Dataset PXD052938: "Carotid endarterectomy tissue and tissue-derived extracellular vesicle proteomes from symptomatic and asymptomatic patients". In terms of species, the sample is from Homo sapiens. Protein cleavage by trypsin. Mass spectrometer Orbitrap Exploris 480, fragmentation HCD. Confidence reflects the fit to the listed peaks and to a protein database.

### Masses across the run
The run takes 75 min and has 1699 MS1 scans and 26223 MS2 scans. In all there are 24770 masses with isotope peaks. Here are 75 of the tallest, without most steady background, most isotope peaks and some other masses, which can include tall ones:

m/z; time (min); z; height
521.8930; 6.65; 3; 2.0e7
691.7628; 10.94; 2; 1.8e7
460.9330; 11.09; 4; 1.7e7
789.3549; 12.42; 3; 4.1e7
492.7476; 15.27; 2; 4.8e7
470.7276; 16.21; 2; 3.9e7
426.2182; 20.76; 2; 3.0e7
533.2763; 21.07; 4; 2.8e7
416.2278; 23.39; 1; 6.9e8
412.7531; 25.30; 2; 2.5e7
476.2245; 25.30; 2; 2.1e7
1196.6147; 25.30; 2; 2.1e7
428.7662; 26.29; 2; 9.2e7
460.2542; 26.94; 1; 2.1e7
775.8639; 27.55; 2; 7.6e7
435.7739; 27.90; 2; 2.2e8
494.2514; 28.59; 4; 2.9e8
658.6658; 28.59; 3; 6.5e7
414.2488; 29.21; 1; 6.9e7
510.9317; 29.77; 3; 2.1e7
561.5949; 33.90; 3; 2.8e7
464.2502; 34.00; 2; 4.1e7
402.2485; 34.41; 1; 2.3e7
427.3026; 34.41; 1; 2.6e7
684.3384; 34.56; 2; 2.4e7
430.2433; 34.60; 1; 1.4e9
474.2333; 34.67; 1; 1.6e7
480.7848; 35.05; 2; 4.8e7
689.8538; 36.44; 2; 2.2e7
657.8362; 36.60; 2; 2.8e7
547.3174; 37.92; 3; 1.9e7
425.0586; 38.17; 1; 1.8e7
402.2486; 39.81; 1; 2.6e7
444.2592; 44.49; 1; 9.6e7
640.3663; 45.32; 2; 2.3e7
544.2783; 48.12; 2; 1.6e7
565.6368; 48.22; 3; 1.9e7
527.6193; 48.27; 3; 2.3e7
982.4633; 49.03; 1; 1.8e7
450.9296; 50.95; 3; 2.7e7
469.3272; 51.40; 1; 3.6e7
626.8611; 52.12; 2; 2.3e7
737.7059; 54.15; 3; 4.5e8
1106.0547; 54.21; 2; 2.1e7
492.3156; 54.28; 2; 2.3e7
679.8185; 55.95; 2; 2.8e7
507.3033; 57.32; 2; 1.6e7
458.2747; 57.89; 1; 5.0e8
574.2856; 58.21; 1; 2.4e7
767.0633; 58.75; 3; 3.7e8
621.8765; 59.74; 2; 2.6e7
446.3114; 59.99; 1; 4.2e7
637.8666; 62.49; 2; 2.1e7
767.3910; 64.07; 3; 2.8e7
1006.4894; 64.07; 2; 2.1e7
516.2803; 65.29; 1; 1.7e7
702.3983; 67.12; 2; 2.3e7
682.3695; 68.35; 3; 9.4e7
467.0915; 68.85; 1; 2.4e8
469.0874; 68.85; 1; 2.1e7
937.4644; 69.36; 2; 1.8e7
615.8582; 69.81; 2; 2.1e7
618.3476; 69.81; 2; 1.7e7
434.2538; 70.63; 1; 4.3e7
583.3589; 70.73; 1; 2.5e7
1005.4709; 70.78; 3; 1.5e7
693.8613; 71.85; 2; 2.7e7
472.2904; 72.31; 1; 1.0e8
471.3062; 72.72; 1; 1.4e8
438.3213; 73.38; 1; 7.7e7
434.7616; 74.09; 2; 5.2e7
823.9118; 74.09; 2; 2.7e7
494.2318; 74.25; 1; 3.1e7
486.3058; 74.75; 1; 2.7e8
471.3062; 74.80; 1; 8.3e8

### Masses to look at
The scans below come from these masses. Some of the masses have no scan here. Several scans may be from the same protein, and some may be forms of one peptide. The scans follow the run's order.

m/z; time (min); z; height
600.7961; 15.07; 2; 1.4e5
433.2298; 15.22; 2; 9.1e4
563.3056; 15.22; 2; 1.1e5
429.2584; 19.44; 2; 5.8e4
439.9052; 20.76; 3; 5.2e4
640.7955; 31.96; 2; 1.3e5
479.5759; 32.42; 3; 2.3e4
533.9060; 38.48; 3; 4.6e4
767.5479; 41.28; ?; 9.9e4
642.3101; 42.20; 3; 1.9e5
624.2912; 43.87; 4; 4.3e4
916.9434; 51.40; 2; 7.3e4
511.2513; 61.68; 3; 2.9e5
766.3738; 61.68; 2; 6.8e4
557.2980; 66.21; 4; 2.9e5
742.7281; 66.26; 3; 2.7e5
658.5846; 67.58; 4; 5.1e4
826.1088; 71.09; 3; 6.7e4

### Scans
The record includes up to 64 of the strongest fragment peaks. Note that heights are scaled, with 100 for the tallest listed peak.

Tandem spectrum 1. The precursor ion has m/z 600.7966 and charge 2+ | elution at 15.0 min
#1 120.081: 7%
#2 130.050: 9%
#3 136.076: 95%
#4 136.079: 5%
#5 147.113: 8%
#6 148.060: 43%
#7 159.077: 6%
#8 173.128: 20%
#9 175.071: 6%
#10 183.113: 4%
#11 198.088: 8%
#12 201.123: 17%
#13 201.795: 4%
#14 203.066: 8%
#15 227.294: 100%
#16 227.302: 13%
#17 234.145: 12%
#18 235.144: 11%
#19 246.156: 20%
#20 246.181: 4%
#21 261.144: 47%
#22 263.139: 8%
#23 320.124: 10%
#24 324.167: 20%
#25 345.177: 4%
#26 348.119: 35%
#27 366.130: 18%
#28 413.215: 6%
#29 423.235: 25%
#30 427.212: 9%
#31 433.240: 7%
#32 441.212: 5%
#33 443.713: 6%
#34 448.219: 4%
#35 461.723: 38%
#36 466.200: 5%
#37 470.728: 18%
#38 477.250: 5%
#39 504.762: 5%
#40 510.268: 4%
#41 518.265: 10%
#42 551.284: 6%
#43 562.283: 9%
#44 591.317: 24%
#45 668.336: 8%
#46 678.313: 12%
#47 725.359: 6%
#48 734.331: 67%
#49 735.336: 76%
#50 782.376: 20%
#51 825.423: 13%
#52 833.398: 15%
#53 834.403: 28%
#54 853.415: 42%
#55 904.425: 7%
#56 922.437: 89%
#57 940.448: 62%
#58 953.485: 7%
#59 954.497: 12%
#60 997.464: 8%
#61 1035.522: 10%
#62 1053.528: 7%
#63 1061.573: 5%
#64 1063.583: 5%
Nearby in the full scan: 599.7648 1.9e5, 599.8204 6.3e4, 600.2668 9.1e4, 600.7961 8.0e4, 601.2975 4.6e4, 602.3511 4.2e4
Leading candidate: VSHVSTGGGASLE
Match probability: 99%
Close rivals: none close
From: Phosphoglycerate kinase 1 (PGK1, P00558) (or a close relative)
Labelled peaks:
b11-H2O	922.44
b11	940.45
y2	261.14
y1	148.06
b10	853.42
b11-H2O++	461.72
b4	423.24
b3	324.17
b9	782.38
b11++	470.73
a10	825.42
b12-H2O	1035.52
b12-H2O++	518.27
b10++	427.21
y1-H2O	130.05
b7	668.34
b12	1053.53
b8	725.36
b5	510.27
int(VSTG)	345.18

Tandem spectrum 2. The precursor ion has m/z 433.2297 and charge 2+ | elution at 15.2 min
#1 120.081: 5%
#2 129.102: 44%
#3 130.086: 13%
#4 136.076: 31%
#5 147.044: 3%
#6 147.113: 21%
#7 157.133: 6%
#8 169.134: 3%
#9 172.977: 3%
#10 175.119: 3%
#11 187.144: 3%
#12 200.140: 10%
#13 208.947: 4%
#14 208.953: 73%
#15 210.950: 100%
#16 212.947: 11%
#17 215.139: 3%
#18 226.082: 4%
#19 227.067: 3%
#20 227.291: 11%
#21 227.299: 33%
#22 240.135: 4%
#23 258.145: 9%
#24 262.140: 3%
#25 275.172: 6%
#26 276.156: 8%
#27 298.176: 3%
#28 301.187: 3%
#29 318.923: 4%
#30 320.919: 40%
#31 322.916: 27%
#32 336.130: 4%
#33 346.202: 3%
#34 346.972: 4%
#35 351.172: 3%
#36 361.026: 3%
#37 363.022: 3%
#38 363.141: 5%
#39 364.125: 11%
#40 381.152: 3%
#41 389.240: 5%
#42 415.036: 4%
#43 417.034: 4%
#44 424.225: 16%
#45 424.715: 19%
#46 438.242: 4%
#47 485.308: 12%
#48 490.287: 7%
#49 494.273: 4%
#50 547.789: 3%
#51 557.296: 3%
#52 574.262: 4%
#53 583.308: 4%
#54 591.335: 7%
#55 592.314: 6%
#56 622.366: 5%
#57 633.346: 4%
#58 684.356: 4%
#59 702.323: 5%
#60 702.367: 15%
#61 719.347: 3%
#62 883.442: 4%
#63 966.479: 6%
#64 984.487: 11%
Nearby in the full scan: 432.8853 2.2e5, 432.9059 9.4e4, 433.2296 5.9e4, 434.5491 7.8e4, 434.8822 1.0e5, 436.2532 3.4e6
Leading candidate: QDHPLQK
Match probability: 95%
Close rivals: none close
From: Band 3 anion transport protein (SLC4A1, P02730)
Labelled peaks:
y1-H2O	129.10
y1	147.11
precursor-NH3++	424.72
precursor-H2O++	424.23
y1-NH3	130.09
y4	485.31
b3-NH3	364.13
y2-NH3	258.15
y2	275.17
b3-H2O	363.14
b6-NH3	702.32
y5	622.37
b2-H2O	226.08
b5-NH3	574.26
b2-NH3	227.07
b6-H2O++	351.17
b3	381.15
b6	719.35

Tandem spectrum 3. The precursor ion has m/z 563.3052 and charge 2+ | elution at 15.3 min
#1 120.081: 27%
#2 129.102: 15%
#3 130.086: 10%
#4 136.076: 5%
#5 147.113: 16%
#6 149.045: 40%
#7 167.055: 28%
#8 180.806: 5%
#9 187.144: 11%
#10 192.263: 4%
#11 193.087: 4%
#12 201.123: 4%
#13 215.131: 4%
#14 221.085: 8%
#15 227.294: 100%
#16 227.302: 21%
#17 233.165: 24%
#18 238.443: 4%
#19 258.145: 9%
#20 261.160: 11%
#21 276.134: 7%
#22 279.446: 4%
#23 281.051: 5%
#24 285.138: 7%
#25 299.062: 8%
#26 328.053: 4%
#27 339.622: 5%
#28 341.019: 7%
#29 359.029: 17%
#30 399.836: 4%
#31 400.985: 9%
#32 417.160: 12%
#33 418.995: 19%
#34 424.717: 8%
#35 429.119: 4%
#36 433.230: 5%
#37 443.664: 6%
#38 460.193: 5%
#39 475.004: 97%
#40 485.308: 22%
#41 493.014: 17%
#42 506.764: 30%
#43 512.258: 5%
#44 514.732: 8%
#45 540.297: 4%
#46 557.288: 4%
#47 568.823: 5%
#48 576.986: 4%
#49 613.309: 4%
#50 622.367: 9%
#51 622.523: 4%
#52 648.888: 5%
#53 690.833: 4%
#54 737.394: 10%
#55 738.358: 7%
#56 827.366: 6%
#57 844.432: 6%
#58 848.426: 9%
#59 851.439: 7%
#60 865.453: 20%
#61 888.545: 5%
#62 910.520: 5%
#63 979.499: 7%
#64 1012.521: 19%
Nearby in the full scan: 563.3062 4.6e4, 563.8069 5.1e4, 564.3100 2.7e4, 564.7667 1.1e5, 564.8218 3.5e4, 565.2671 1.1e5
Against scan 2, the neutral mass is about 260.15 Da heavier. The two peak together, so the shorter may have broken off the longer in the ion source. Recurring here: that scan's y1, y4 and y5. Moved by the same mass: that scan's b6 to 979.50 (b8 here).
Leading candidate: IFQDHPLQK
Match probability: 99%
Close rivals: none close
From: Band 3 anion transport protein (SLC4A1, P02730)
Labelled peaks:
y8++	506.76
imm. F	120.08
a2	233.17
y4	485.31
y7	865.45
y8	1012.52
y1	147.11
y1-H2O	129.10
b2	261.16
y6	737.39
y1-NH3	130.09
y2-NH3	258.15
y7-NH3	848.43
y5	622.37
y7-NH3++	424.72
b7	851.44
b6	738.36
b8	979.50
y7++	433.23

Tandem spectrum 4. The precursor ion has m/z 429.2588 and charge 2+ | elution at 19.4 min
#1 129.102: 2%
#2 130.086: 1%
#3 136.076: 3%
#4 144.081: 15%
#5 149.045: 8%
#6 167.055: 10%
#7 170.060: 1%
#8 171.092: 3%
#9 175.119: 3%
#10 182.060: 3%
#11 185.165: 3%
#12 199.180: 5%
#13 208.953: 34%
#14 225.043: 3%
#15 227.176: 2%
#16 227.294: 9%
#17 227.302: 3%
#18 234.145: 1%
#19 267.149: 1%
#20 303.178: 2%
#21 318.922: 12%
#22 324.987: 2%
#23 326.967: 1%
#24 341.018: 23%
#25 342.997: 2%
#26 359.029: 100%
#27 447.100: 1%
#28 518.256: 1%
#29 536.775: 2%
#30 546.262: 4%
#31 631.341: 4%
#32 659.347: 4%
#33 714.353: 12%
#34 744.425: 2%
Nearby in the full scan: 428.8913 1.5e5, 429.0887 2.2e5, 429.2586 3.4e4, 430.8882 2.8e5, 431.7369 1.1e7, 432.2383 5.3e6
Leading candidate: LLIQQN(+0.98)K
Match probability: 30%
Close rivals: LLIQ(+0.98)QNK - 20%; LLIQQ(+0.98)NK - 15%; something unlisted - 35%
The peaks do not settle the modification site.
From: Procollagen-lysine,2-oxoglutarate 5-dioxygenase 1 (PLOD1, Q02809) (or a close relative), if the peptide is right
Labelled peaks (best match):
a2	199.18
y5	631.34
b2	227.18
y6	744.43
y1-H2O	129.10
y4	518.26
y1-NH3	130.09

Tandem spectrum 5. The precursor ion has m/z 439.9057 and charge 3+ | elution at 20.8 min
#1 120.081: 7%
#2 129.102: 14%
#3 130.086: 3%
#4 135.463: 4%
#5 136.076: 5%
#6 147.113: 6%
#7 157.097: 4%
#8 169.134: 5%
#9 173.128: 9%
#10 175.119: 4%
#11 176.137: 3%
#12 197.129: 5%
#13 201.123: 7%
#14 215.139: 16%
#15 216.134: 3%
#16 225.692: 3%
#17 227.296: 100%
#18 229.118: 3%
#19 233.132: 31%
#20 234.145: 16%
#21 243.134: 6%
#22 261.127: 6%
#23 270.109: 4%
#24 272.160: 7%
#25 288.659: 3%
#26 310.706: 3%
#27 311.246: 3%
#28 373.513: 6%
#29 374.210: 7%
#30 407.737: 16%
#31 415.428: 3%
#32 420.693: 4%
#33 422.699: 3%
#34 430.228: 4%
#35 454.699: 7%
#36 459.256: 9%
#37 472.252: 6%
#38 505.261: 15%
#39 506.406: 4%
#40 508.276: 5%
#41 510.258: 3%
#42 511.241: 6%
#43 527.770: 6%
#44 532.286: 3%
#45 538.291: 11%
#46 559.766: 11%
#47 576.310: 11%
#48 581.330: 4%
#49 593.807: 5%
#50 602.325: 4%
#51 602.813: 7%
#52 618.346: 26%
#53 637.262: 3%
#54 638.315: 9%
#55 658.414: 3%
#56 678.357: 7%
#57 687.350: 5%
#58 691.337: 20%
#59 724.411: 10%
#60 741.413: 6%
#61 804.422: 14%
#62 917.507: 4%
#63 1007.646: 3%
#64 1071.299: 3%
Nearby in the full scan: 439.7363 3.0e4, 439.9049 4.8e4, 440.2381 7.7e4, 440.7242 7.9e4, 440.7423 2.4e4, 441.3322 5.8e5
Leading candidate: IESALLDGSERK
Match probability: 99%
Close rivals: none close
From: Nidogen-2 (NID2, Q14112)
Labelled peaks:
y6	691.34
a2	215.14
y1-H2O	129.10
y7	804.42
y5	576.31
y10++	538.29
y8++	459.26
int(SAL)	272.16
y11++	602.81
y1	147.11
b2	243.13
y11-H2O++	593.81
y8	917.51
y5++	288.66
y1-NH3	130.09

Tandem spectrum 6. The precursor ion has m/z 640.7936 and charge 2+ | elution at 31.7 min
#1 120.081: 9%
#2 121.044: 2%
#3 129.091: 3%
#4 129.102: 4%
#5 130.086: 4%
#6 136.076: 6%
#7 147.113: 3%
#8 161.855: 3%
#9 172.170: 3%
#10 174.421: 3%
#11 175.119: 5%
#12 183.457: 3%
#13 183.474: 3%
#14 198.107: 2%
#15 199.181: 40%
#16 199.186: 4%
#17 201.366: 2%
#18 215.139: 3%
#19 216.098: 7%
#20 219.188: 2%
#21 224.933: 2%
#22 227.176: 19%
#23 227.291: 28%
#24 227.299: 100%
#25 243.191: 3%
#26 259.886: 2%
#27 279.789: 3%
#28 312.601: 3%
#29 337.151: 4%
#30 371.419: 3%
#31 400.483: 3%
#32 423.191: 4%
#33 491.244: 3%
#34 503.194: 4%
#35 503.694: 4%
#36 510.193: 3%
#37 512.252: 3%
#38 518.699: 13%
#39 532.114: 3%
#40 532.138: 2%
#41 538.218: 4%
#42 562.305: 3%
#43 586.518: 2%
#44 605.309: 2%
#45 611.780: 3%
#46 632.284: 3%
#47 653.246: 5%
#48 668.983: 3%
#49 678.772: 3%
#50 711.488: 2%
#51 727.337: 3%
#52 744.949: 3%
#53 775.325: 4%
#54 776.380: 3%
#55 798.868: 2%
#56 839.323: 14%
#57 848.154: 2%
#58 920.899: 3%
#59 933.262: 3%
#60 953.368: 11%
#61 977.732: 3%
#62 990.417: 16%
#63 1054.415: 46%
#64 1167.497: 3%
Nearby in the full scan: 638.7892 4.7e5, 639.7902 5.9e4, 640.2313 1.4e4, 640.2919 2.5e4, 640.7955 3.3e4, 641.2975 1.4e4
Leading candidate: IITNWDDM(+15.99)EK
Match probability: 99%
Close rivals: none close
From: Actin, aortic smooth muscle (ACTA2, P62736) (or a close relative)
Labelled peaks:
y8	1054.42
a2	199.18
b2	227.18
y8-CH4SO	990.42
y6	839.32
y7	953.37
y5	653.25
y6-CH4SO	775.33
y3	423.19
y1-NH3	130.09
y1-H2O	129.10
y4	538.22
precursor-NH3++	632.28
y1	147.11
y9	1167.50

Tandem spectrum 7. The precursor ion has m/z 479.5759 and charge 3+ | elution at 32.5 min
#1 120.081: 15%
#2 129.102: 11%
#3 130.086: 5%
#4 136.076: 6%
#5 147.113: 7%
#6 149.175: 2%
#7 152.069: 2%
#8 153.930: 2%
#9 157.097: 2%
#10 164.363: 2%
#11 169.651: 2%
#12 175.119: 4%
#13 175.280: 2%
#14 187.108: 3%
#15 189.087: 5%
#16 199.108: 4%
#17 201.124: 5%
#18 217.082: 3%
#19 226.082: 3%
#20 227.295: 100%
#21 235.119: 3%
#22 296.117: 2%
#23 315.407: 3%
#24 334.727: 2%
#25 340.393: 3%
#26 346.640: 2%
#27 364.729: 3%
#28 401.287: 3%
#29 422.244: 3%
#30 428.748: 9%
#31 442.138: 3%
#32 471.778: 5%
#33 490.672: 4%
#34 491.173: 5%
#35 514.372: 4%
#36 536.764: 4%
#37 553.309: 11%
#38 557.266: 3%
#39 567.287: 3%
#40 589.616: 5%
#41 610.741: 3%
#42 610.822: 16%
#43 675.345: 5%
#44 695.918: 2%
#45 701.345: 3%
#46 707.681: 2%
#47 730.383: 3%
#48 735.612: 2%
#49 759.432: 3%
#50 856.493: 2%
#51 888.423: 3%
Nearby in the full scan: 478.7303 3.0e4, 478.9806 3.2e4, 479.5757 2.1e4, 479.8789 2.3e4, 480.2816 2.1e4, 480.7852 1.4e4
Leading candidate: SEDYVDIVQGRR
Match probability: 99%
Close rivals: none close
From: Procollagen-lysine,2-oxoglutarate 5-dioxygenase 1 (PLOD1, Q02809)
Labelled peaks:
y10++	610.82
y9++	553.31
imm. Y	136.08
y11++	675.35
a2	189.09
y8++	471.78
y1	175.12
y7++	422.24
b2	217.08
y6++	364.73

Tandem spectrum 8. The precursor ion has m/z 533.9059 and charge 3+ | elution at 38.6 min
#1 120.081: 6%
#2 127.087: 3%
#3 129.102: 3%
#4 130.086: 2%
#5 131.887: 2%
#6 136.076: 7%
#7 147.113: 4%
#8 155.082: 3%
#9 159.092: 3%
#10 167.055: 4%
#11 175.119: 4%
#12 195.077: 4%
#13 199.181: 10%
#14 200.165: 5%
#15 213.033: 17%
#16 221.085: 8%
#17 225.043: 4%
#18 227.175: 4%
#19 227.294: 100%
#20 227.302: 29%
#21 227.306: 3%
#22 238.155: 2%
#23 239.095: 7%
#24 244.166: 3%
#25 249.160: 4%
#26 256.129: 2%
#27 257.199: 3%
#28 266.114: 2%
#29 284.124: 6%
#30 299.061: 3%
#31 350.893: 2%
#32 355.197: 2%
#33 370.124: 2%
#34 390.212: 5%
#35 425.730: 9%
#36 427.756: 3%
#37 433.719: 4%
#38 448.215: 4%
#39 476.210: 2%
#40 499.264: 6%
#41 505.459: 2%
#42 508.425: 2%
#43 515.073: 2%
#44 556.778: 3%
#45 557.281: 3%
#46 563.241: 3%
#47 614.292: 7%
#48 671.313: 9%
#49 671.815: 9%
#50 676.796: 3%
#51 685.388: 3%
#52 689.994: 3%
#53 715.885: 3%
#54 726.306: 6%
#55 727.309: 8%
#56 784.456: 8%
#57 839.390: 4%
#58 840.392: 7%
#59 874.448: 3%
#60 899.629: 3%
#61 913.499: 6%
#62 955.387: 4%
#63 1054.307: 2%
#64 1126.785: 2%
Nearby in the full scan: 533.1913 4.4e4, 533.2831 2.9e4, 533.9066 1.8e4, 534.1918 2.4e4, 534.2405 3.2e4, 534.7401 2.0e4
Leading candidate: EENDDFASFRVDR
Match probability: 90%
Close rivals: none close
From: Histidine-rich glycoprotein (HRG, P04196)
Labelled peaks:
y11++ 13C	671.82
y11++	671.31
y7++	425.73
y10++	614.29
imm. F	120.08
y8++	499.26
y6++	390.21
y1	175.12
y9++ 13C	557.28
y9++	556.78

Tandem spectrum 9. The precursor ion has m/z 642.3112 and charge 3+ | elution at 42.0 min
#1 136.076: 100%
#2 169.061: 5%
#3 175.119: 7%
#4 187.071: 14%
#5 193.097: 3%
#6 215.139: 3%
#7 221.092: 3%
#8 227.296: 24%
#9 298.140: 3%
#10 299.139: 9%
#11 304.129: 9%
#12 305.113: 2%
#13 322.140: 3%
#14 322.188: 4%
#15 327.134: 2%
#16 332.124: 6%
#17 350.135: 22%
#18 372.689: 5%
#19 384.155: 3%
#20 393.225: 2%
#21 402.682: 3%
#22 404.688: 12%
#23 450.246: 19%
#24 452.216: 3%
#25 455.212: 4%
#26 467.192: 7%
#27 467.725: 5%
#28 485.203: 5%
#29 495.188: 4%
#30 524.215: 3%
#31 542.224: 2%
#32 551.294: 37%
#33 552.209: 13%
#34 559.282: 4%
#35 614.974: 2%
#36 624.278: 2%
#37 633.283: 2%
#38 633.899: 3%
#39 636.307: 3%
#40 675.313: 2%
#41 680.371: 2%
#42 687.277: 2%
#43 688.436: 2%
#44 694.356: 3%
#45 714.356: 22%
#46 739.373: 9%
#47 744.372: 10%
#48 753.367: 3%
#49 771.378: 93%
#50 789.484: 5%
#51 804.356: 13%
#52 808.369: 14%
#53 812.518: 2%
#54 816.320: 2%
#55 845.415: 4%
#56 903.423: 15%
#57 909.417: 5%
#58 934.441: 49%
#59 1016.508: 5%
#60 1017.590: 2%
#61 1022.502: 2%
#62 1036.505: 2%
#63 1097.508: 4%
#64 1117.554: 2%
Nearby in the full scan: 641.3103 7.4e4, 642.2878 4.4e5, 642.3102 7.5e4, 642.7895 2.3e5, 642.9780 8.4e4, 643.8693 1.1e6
Leading candidate: M(+15.99)REIEEVLTPEM(+31.99)LMR
Match probability: 25%
Close rivals: M(+15.99)REIEEVLTPEMLM(+31.99)R - 15%; something unlisted - 60%
The peaks do not settle the modification site.
From: Kallistatin (SERPINA4, P29622), if the peptide is right
Labelled peaks (best match):
b7	903.42
y6	808.37
b6	804.36
y6++	404.69
y1	175.12
y7	909.42
b8	1016.51
b9++	559.28
y7++	455.21
b6++	402.68
b7++	452.22
precursor-H2O+++	636.31
b9	1117.55
y8	1022.50
b5	675.31

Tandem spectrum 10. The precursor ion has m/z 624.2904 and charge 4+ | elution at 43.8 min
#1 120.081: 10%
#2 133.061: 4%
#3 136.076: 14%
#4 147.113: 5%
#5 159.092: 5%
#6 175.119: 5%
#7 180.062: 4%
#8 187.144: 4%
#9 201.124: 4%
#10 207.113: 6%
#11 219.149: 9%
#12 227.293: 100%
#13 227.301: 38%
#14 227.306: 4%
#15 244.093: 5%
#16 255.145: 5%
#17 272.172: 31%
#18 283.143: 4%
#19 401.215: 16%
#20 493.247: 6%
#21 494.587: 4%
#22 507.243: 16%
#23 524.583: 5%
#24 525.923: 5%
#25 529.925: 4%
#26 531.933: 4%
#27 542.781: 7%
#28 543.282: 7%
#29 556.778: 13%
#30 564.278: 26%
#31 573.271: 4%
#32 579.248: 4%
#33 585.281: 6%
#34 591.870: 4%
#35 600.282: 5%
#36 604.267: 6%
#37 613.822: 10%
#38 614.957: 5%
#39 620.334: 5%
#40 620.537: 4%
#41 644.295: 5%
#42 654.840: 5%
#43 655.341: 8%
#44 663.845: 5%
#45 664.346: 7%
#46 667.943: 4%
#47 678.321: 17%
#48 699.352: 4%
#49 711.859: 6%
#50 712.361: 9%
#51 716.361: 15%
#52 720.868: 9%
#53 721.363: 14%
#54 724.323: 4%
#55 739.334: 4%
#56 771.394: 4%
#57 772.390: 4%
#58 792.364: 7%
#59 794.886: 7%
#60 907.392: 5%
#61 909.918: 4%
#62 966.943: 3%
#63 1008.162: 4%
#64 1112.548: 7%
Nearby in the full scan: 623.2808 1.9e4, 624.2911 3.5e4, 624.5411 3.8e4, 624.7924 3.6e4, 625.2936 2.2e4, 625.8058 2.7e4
Leading candidate: DQTIRFDHVITNM(+15.99)N(+0.98)NNYEPR
Match probability: 75%
Close rivals: DQTIRFDHVITN(+0.98)M(+15.99)NNNYEPR - 15%; DQTIRFDHVITNM(+15.99)NN(+0.98)NYEPR - 10%
The peaks do not settle the modification site.
From: Complement C1q subcomponent subunit B (C1QB, P02746)
Labelled peaks (best match):
y2	272.17
y4	564.28
y5	678.32
y3	401.22
b8++	507.24
b12++ 13C	721.36
imm. Y	136.08
b9++	556.78
imm. F	120.08
b12++	720.87
b12-H2O++ 13C	712.36
y6	792.36
b9	1112.55
b11++ 13C	664.35
b12-H2O++	711.86
b11++	663.85
b16+++	644.30
y1	175.12
y2-NH3	255.15
b11-H2O++	654.84
b2	244.09
y7	907.39
b13+++	529.93

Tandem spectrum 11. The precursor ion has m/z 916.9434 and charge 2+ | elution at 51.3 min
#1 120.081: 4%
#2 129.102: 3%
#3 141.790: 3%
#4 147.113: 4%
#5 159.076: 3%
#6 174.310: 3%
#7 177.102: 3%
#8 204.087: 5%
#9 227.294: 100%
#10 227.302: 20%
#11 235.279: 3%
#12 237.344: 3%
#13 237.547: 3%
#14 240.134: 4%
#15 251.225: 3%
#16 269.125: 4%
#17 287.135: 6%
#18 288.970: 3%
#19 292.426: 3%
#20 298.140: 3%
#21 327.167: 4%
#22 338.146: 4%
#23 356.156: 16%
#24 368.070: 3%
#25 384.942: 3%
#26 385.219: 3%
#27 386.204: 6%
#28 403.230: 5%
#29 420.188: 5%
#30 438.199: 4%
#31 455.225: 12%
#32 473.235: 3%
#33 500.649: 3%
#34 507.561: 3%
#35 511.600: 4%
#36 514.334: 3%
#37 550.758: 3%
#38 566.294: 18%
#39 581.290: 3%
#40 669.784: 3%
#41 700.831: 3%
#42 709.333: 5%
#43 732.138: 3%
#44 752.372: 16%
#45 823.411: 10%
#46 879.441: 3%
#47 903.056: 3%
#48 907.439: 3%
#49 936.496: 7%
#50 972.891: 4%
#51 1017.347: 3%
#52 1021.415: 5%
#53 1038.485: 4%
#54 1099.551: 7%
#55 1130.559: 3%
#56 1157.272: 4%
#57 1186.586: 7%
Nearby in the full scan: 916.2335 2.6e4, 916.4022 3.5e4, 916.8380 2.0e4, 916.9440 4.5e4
Leading candidate: ASQSVSSSYLAWYQQK
Match probability: 99%
Close rivals: none close
From: Immunoglobulin kappa variable 3-20 (IGKV3-20, P01619) (or a close relative)
Labelled peaks:
y4	566.29
y5	752.37
b4-H2O	356.16
b5-H2O	455.23
y6	823.41
y9	1186.59
y8	1099.55
y7	936.50
y3-NH3	386.20
b3	287.14
y3	403.23
int(YQQ)	420.19
y1	147.11
b3-H2O	269.13
b5	473.24
y3-H2O	385.22
b2	159.08
y1-H2O	129.10

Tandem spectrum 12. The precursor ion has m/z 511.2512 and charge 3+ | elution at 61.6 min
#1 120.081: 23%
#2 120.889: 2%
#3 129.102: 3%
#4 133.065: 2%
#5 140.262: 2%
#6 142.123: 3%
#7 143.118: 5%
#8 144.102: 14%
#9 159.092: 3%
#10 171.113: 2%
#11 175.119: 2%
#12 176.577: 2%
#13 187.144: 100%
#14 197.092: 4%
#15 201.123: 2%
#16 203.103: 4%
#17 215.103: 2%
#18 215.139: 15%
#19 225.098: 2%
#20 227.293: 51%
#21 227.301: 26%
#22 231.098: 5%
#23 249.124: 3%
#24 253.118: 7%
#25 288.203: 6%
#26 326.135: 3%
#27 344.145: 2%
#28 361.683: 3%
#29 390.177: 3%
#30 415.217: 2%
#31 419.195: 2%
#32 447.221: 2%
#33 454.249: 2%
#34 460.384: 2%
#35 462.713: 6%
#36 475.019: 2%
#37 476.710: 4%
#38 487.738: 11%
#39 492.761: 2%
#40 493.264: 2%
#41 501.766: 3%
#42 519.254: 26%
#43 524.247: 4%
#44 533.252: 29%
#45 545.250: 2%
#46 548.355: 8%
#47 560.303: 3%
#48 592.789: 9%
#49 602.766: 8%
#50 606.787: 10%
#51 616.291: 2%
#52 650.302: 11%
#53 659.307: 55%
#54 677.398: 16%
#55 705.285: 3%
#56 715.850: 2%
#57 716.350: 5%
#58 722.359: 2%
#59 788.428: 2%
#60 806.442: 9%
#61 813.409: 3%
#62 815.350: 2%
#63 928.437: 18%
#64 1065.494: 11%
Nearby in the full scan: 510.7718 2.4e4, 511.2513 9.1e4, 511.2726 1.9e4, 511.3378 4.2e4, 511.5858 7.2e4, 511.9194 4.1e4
Leading candidate: TILDDLRAEDHFS
Match probability: 99%
Close rivals: none close
From: Inter-alpha-trypsin inhibitor heavy chain H2 (ITIH2, P19823)
Labelled peaks:
a2	187.14
y11++	659.31
imm. F	120.08
b2	215.14
y11-H2O++	650.30
y8++	487.74
y10++	602.77
y2	253.12
y6	705.29
y3	390.18
y12++	715.85
y9++	545.25
int(LDD)	344.15

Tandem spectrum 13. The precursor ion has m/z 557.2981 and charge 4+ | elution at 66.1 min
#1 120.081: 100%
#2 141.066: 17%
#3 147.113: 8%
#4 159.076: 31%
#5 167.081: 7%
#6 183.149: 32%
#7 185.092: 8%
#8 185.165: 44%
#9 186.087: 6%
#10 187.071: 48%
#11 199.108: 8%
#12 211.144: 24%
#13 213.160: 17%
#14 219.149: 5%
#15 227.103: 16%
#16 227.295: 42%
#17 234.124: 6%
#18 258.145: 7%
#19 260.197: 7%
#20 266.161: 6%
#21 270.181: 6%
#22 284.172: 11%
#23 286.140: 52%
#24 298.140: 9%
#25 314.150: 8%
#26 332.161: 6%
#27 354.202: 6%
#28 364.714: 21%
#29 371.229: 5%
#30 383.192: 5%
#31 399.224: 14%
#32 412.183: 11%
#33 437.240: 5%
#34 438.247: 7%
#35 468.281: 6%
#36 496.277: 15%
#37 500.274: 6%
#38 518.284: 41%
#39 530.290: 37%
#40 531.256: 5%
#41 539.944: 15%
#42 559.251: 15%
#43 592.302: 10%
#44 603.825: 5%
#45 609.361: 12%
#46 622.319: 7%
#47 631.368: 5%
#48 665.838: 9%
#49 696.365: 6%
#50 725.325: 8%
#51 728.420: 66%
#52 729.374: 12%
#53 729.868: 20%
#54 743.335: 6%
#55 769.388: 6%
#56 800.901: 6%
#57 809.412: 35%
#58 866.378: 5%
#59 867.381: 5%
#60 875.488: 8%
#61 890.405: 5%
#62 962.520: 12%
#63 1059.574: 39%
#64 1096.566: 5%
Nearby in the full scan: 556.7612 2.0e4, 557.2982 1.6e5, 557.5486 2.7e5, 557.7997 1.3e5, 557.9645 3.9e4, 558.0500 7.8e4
Leading candidate: GEVLPLPEANFPSFPLPHHK
Match probability: 99%
Close rivals: none close
From: Histidine-rich glycoprotein (HRG, P04196)
Labelled peaks:
imm. F	120.08
y6	728.42
b3	286.14
b2	187.07
int(VL-CO)	185.17
y4	518.28
y9	1059.57
y9++	530.29
y14++	809.41
int(LP-CO)	183.15
a2	159.08
int(LP)	211.14
y6++	364.71
int(VL)	213.16
int(PE)	227.10
int(PEANF)	559.25
y14+++	539.94
b5	496.28
b4	399.22
y8	962.52
b6	609.36
y2	284.17
int(PEAN)	412.18
int(PEA)	298.14
int(FPS-H2O)	314.15
int(PS)	185.09
y1	147.11
y7	875.49
int(PE-CO)	199.11
int(PLPEAN)	622.32
y7++	438.25
a3	258.15
int(PS-H2O)	167.08
y12++	696.37
a5	468.28
int(AN)	186.09
y14-NH3++	800.90
int(FPS)	332.16
y2-H2O	266.16
y4-H2O	500.27
int(PLPE)	437.24
y10++	603.83
y5	631.37
a4	371.23

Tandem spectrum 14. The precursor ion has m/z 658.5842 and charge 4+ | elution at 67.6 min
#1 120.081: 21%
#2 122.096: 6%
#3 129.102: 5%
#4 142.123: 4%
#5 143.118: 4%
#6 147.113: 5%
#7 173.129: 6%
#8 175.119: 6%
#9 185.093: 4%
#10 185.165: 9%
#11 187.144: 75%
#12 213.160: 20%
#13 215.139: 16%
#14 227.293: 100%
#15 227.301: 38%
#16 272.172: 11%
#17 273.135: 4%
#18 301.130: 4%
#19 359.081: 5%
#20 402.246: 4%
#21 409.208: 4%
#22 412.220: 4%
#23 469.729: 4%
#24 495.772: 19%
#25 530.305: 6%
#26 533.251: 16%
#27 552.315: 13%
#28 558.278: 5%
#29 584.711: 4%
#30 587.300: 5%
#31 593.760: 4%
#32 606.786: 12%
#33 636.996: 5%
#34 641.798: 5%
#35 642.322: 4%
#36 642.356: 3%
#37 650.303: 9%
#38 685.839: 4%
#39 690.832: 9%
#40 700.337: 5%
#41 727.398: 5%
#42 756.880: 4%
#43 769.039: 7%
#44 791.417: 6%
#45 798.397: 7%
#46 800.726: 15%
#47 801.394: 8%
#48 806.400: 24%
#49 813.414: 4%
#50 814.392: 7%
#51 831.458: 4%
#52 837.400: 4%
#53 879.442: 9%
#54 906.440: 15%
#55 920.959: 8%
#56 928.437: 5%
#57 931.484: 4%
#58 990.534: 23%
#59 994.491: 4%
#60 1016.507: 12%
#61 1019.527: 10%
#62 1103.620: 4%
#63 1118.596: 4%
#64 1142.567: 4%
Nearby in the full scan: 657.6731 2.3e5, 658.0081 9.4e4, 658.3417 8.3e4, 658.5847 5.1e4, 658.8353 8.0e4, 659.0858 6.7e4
Leading candidate: TILDDLRAEDHFSVIDFNQNIR
Match probability: 99%
Close rivals: none close
From: Inter-alpha-trypsin inhibitor heavy chain H2 (ITIH2, P19823)
Labelled peaks:
a2	187.14
y20+++	806.40
imm. F	120.08
b2	215.14
y7	906.44
y8	1019.53
b16++	920.96
b14-NH3++	798.40
y4	530.31
y1	175.12
y6	791.42
b5	558.28
y3	402.25
y9	1118.60
b10	1142.57
b17++	994.49

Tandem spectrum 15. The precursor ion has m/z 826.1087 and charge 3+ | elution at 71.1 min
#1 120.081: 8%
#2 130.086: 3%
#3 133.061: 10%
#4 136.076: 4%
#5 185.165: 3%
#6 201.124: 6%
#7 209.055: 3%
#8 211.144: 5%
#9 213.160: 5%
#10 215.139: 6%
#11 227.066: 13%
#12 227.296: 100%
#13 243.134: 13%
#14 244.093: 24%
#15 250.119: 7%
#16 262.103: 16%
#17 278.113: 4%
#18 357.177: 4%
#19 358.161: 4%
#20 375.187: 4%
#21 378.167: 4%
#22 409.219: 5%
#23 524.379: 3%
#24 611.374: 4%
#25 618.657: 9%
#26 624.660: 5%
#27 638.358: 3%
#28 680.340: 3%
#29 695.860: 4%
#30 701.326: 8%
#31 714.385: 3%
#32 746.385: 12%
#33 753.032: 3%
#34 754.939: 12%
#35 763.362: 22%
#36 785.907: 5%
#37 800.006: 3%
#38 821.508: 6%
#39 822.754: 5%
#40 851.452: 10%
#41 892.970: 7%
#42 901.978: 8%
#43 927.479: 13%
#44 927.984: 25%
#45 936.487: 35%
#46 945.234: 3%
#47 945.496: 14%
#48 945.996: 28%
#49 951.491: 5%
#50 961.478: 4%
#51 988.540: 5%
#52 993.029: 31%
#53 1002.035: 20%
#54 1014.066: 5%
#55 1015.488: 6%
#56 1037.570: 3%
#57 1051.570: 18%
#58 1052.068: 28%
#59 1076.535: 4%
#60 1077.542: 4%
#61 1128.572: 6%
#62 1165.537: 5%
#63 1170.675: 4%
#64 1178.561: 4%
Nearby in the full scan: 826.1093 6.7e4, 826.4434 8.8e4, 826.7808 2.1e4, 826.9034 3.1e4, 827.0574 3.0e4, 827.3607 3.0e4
Leading candidate: SILQM(+15.99)SLDHHIVTPLTSLVIEN
Match probability: 98%
Close rivals: none close
From: Inter-alpha-trypsin inhibitor heavy chain H2 (ITIH2, P19823)
Labelled peaks:
b17-H2O++	936.49
b18-H2O++	993.03
b19++ 13C	1052.07
b17++ 13C	946.00
y2-H2O	244.09
b18++	1002.04
b19++	1051.57
y2	262.10
b17++	945.50
b13++	746.39
b15++	851.45
y1	133.06
b16++	901.98
b16-H2O++	892.97
b2	201.12
b14-H2O++	785.91
b12++	695.86
y3	375.19
y3-H2O	357.18
int(PLTSLV)	611.37
b10	1178.56
y3-NH3	358.16

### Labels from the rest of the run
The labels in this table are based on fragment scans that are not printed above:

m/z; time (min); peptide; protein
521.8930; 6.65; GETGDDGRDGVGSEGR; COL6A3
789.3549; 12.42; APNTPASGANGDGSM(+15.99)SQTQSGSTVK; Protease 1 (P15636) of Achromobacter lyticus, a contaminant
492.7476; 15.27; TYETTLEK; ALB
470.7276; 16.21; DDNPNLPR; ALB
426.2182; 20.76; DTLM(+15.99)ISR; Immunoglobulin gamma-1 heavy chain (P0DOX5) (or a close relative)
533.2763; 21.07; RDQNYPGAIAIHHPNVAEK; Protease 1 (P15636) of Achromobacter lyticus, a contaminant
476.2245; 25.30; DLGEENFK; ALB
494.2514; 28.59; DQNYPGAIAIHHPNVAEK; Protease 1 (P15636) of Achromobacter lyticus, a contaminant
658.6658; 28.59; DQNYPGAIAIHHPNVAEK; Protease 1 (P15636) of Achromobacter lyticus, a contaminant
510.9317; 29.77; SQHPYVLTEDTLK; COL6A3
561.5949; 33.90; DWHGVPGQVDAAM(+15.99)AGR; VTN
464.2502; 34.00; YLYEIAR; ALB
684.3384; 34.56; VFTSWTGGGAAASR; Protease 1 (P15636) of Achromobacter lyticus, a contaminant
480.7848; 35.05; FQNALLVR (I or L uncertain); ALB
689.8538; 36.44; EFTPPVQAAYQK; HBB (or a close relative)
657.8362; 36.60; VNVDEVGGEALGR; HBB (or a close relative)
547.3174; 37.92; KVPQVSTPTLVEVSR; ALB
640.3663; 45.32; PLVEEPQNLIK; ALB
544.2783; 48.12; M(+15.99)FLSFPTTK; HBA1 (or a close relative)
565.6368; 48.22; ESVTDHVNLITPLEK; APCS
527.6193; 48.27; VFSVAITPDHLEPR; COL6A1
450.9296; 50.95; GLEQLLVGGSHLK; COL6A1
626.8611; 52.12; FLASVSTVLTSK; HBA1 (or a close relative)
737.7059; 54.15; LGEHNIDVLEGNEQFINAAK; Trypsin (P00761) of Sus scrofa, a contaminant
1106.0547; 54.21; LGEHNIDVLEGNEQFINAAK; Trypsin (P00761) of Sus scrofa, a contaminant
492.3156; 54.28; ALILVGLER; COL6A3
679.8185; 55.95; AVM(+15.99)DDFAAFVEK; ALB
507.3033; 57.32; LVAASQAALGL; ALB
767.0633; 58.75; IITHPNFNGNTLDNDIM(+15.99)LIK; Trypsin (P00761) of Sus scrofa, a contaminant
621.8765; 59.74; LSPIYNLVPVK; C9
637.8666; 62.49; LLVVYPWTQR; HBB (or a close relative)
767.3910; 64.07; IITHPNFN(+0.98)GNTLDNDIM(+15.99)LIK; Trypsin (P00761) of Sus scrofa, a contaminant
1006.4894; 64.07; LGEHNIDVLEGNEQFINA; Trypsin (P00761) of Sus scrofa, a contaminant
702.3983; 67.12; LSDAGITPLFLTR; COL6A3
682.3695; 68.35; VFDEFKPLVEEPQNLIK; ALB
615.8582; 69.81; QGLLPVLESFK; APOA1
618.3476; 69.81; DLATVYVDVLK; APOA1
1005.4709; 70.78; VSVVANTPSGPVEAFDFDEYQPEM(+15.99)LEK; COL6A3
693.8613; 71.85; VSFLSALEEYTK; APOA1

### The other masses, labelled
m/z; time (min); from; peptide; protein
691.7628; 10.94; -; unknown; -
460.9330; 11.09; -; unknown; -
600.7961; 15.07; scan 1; VSHVSTGGGASLE; PGK1 (or a close relative)
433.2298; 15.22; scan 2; QDHPLQK; SLC4A1
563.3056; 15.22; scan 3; IFQDHPLQK; SLC4A1
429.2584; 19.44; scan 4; LLIQQN(+0.98)K (only a guess); PLOD1 (or a close relative), if the peptide is right
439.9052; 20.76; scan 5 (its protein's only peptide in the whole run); IESALLDGSERK; NID2 (rests on one peptide)
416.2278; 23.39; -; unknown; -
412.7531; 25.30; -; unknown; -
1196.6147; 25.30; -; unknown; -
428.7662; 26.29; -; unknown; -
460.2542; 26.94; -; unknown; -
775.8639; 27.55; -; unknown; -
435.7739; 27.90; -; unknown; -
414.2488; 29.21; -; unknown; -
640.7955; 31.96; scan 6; IITNWDDM(+15.99)EK; ACTA2 (or a close relative)
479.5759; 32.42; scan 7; SEDYVDIVQGRR; PLOD1
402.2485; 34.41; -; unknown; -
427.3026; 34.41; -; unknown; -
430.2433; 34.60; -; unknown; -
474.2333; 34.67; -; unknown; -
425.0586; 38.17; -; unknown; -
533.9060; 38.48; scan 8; EENDDFASFRVDR; HRG
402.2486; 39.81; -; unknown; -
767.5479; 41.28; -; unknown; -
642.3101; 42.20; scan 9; M(+15.99)REIEEVLTPEM(+31.99)LMR (only a guess); SERPINA4, if the peptide is right
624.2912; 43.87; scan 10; DQTIRFDHVITNM(+15.99)N(+0.98)NNYEPR (site uncertain); C1QB
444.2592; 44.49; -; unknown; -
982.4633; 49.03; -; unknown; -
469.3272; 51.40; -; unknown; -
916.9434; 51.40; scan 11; ASQSVSSSYLAWYQQK; IGKV3-20 (or a close relative)
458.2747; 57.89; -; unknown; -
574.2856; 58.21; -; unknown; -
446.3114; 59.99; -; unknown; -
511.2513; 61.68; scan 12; TILDDLRAEDHFS; ITIH2
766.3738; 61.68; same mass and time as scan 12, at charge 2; TILDDLRAEDHFS; ITIH2
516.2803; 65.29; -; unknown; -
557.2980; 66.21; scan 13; GEVLPLPEANFPSFPLPHHK; HRG
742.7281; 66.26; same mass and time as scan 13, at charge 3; GEVLPLPEANFPSFPLPHHK; HRG
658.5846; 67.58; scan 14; TILDDLRAEDHFSVIDFNQNIR; ITIH2
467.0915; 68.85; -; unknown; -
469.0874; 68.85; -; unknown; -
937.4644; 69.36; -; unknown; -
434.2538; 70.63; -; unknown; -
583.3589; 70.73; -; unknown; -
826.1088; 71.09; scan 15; SILQM(+15.99)SLDHHIVTPLTSLVIEN; ITIH2
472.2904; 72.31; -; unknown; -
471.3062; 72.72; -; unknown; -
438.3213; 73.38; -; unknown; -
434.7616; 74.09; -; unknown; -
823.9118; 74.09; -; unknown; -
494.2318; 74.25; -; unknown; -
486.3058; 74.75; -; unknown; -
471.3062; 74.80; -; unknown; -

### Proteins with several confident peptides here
- Scans 2 and 3: 2 peptides of Band 3 anion transport protein (SLC4A1, P02730). These scans cover residues 543-551 of its 911 residues.
- Scans 8 and 13: 2 peptides of Histidine-rich glycoprotein (HRG, P04196). These scans cover residues 167-179 and 467-486 of its 525 residues.
- Scans 12, 14 and 15: 3 peptides of Inter-alpha-trypsin inhibitor heavy chain H2 (ITIH2, P19823). These scans cover residues 335-356 and 611-632 of its 946 residues.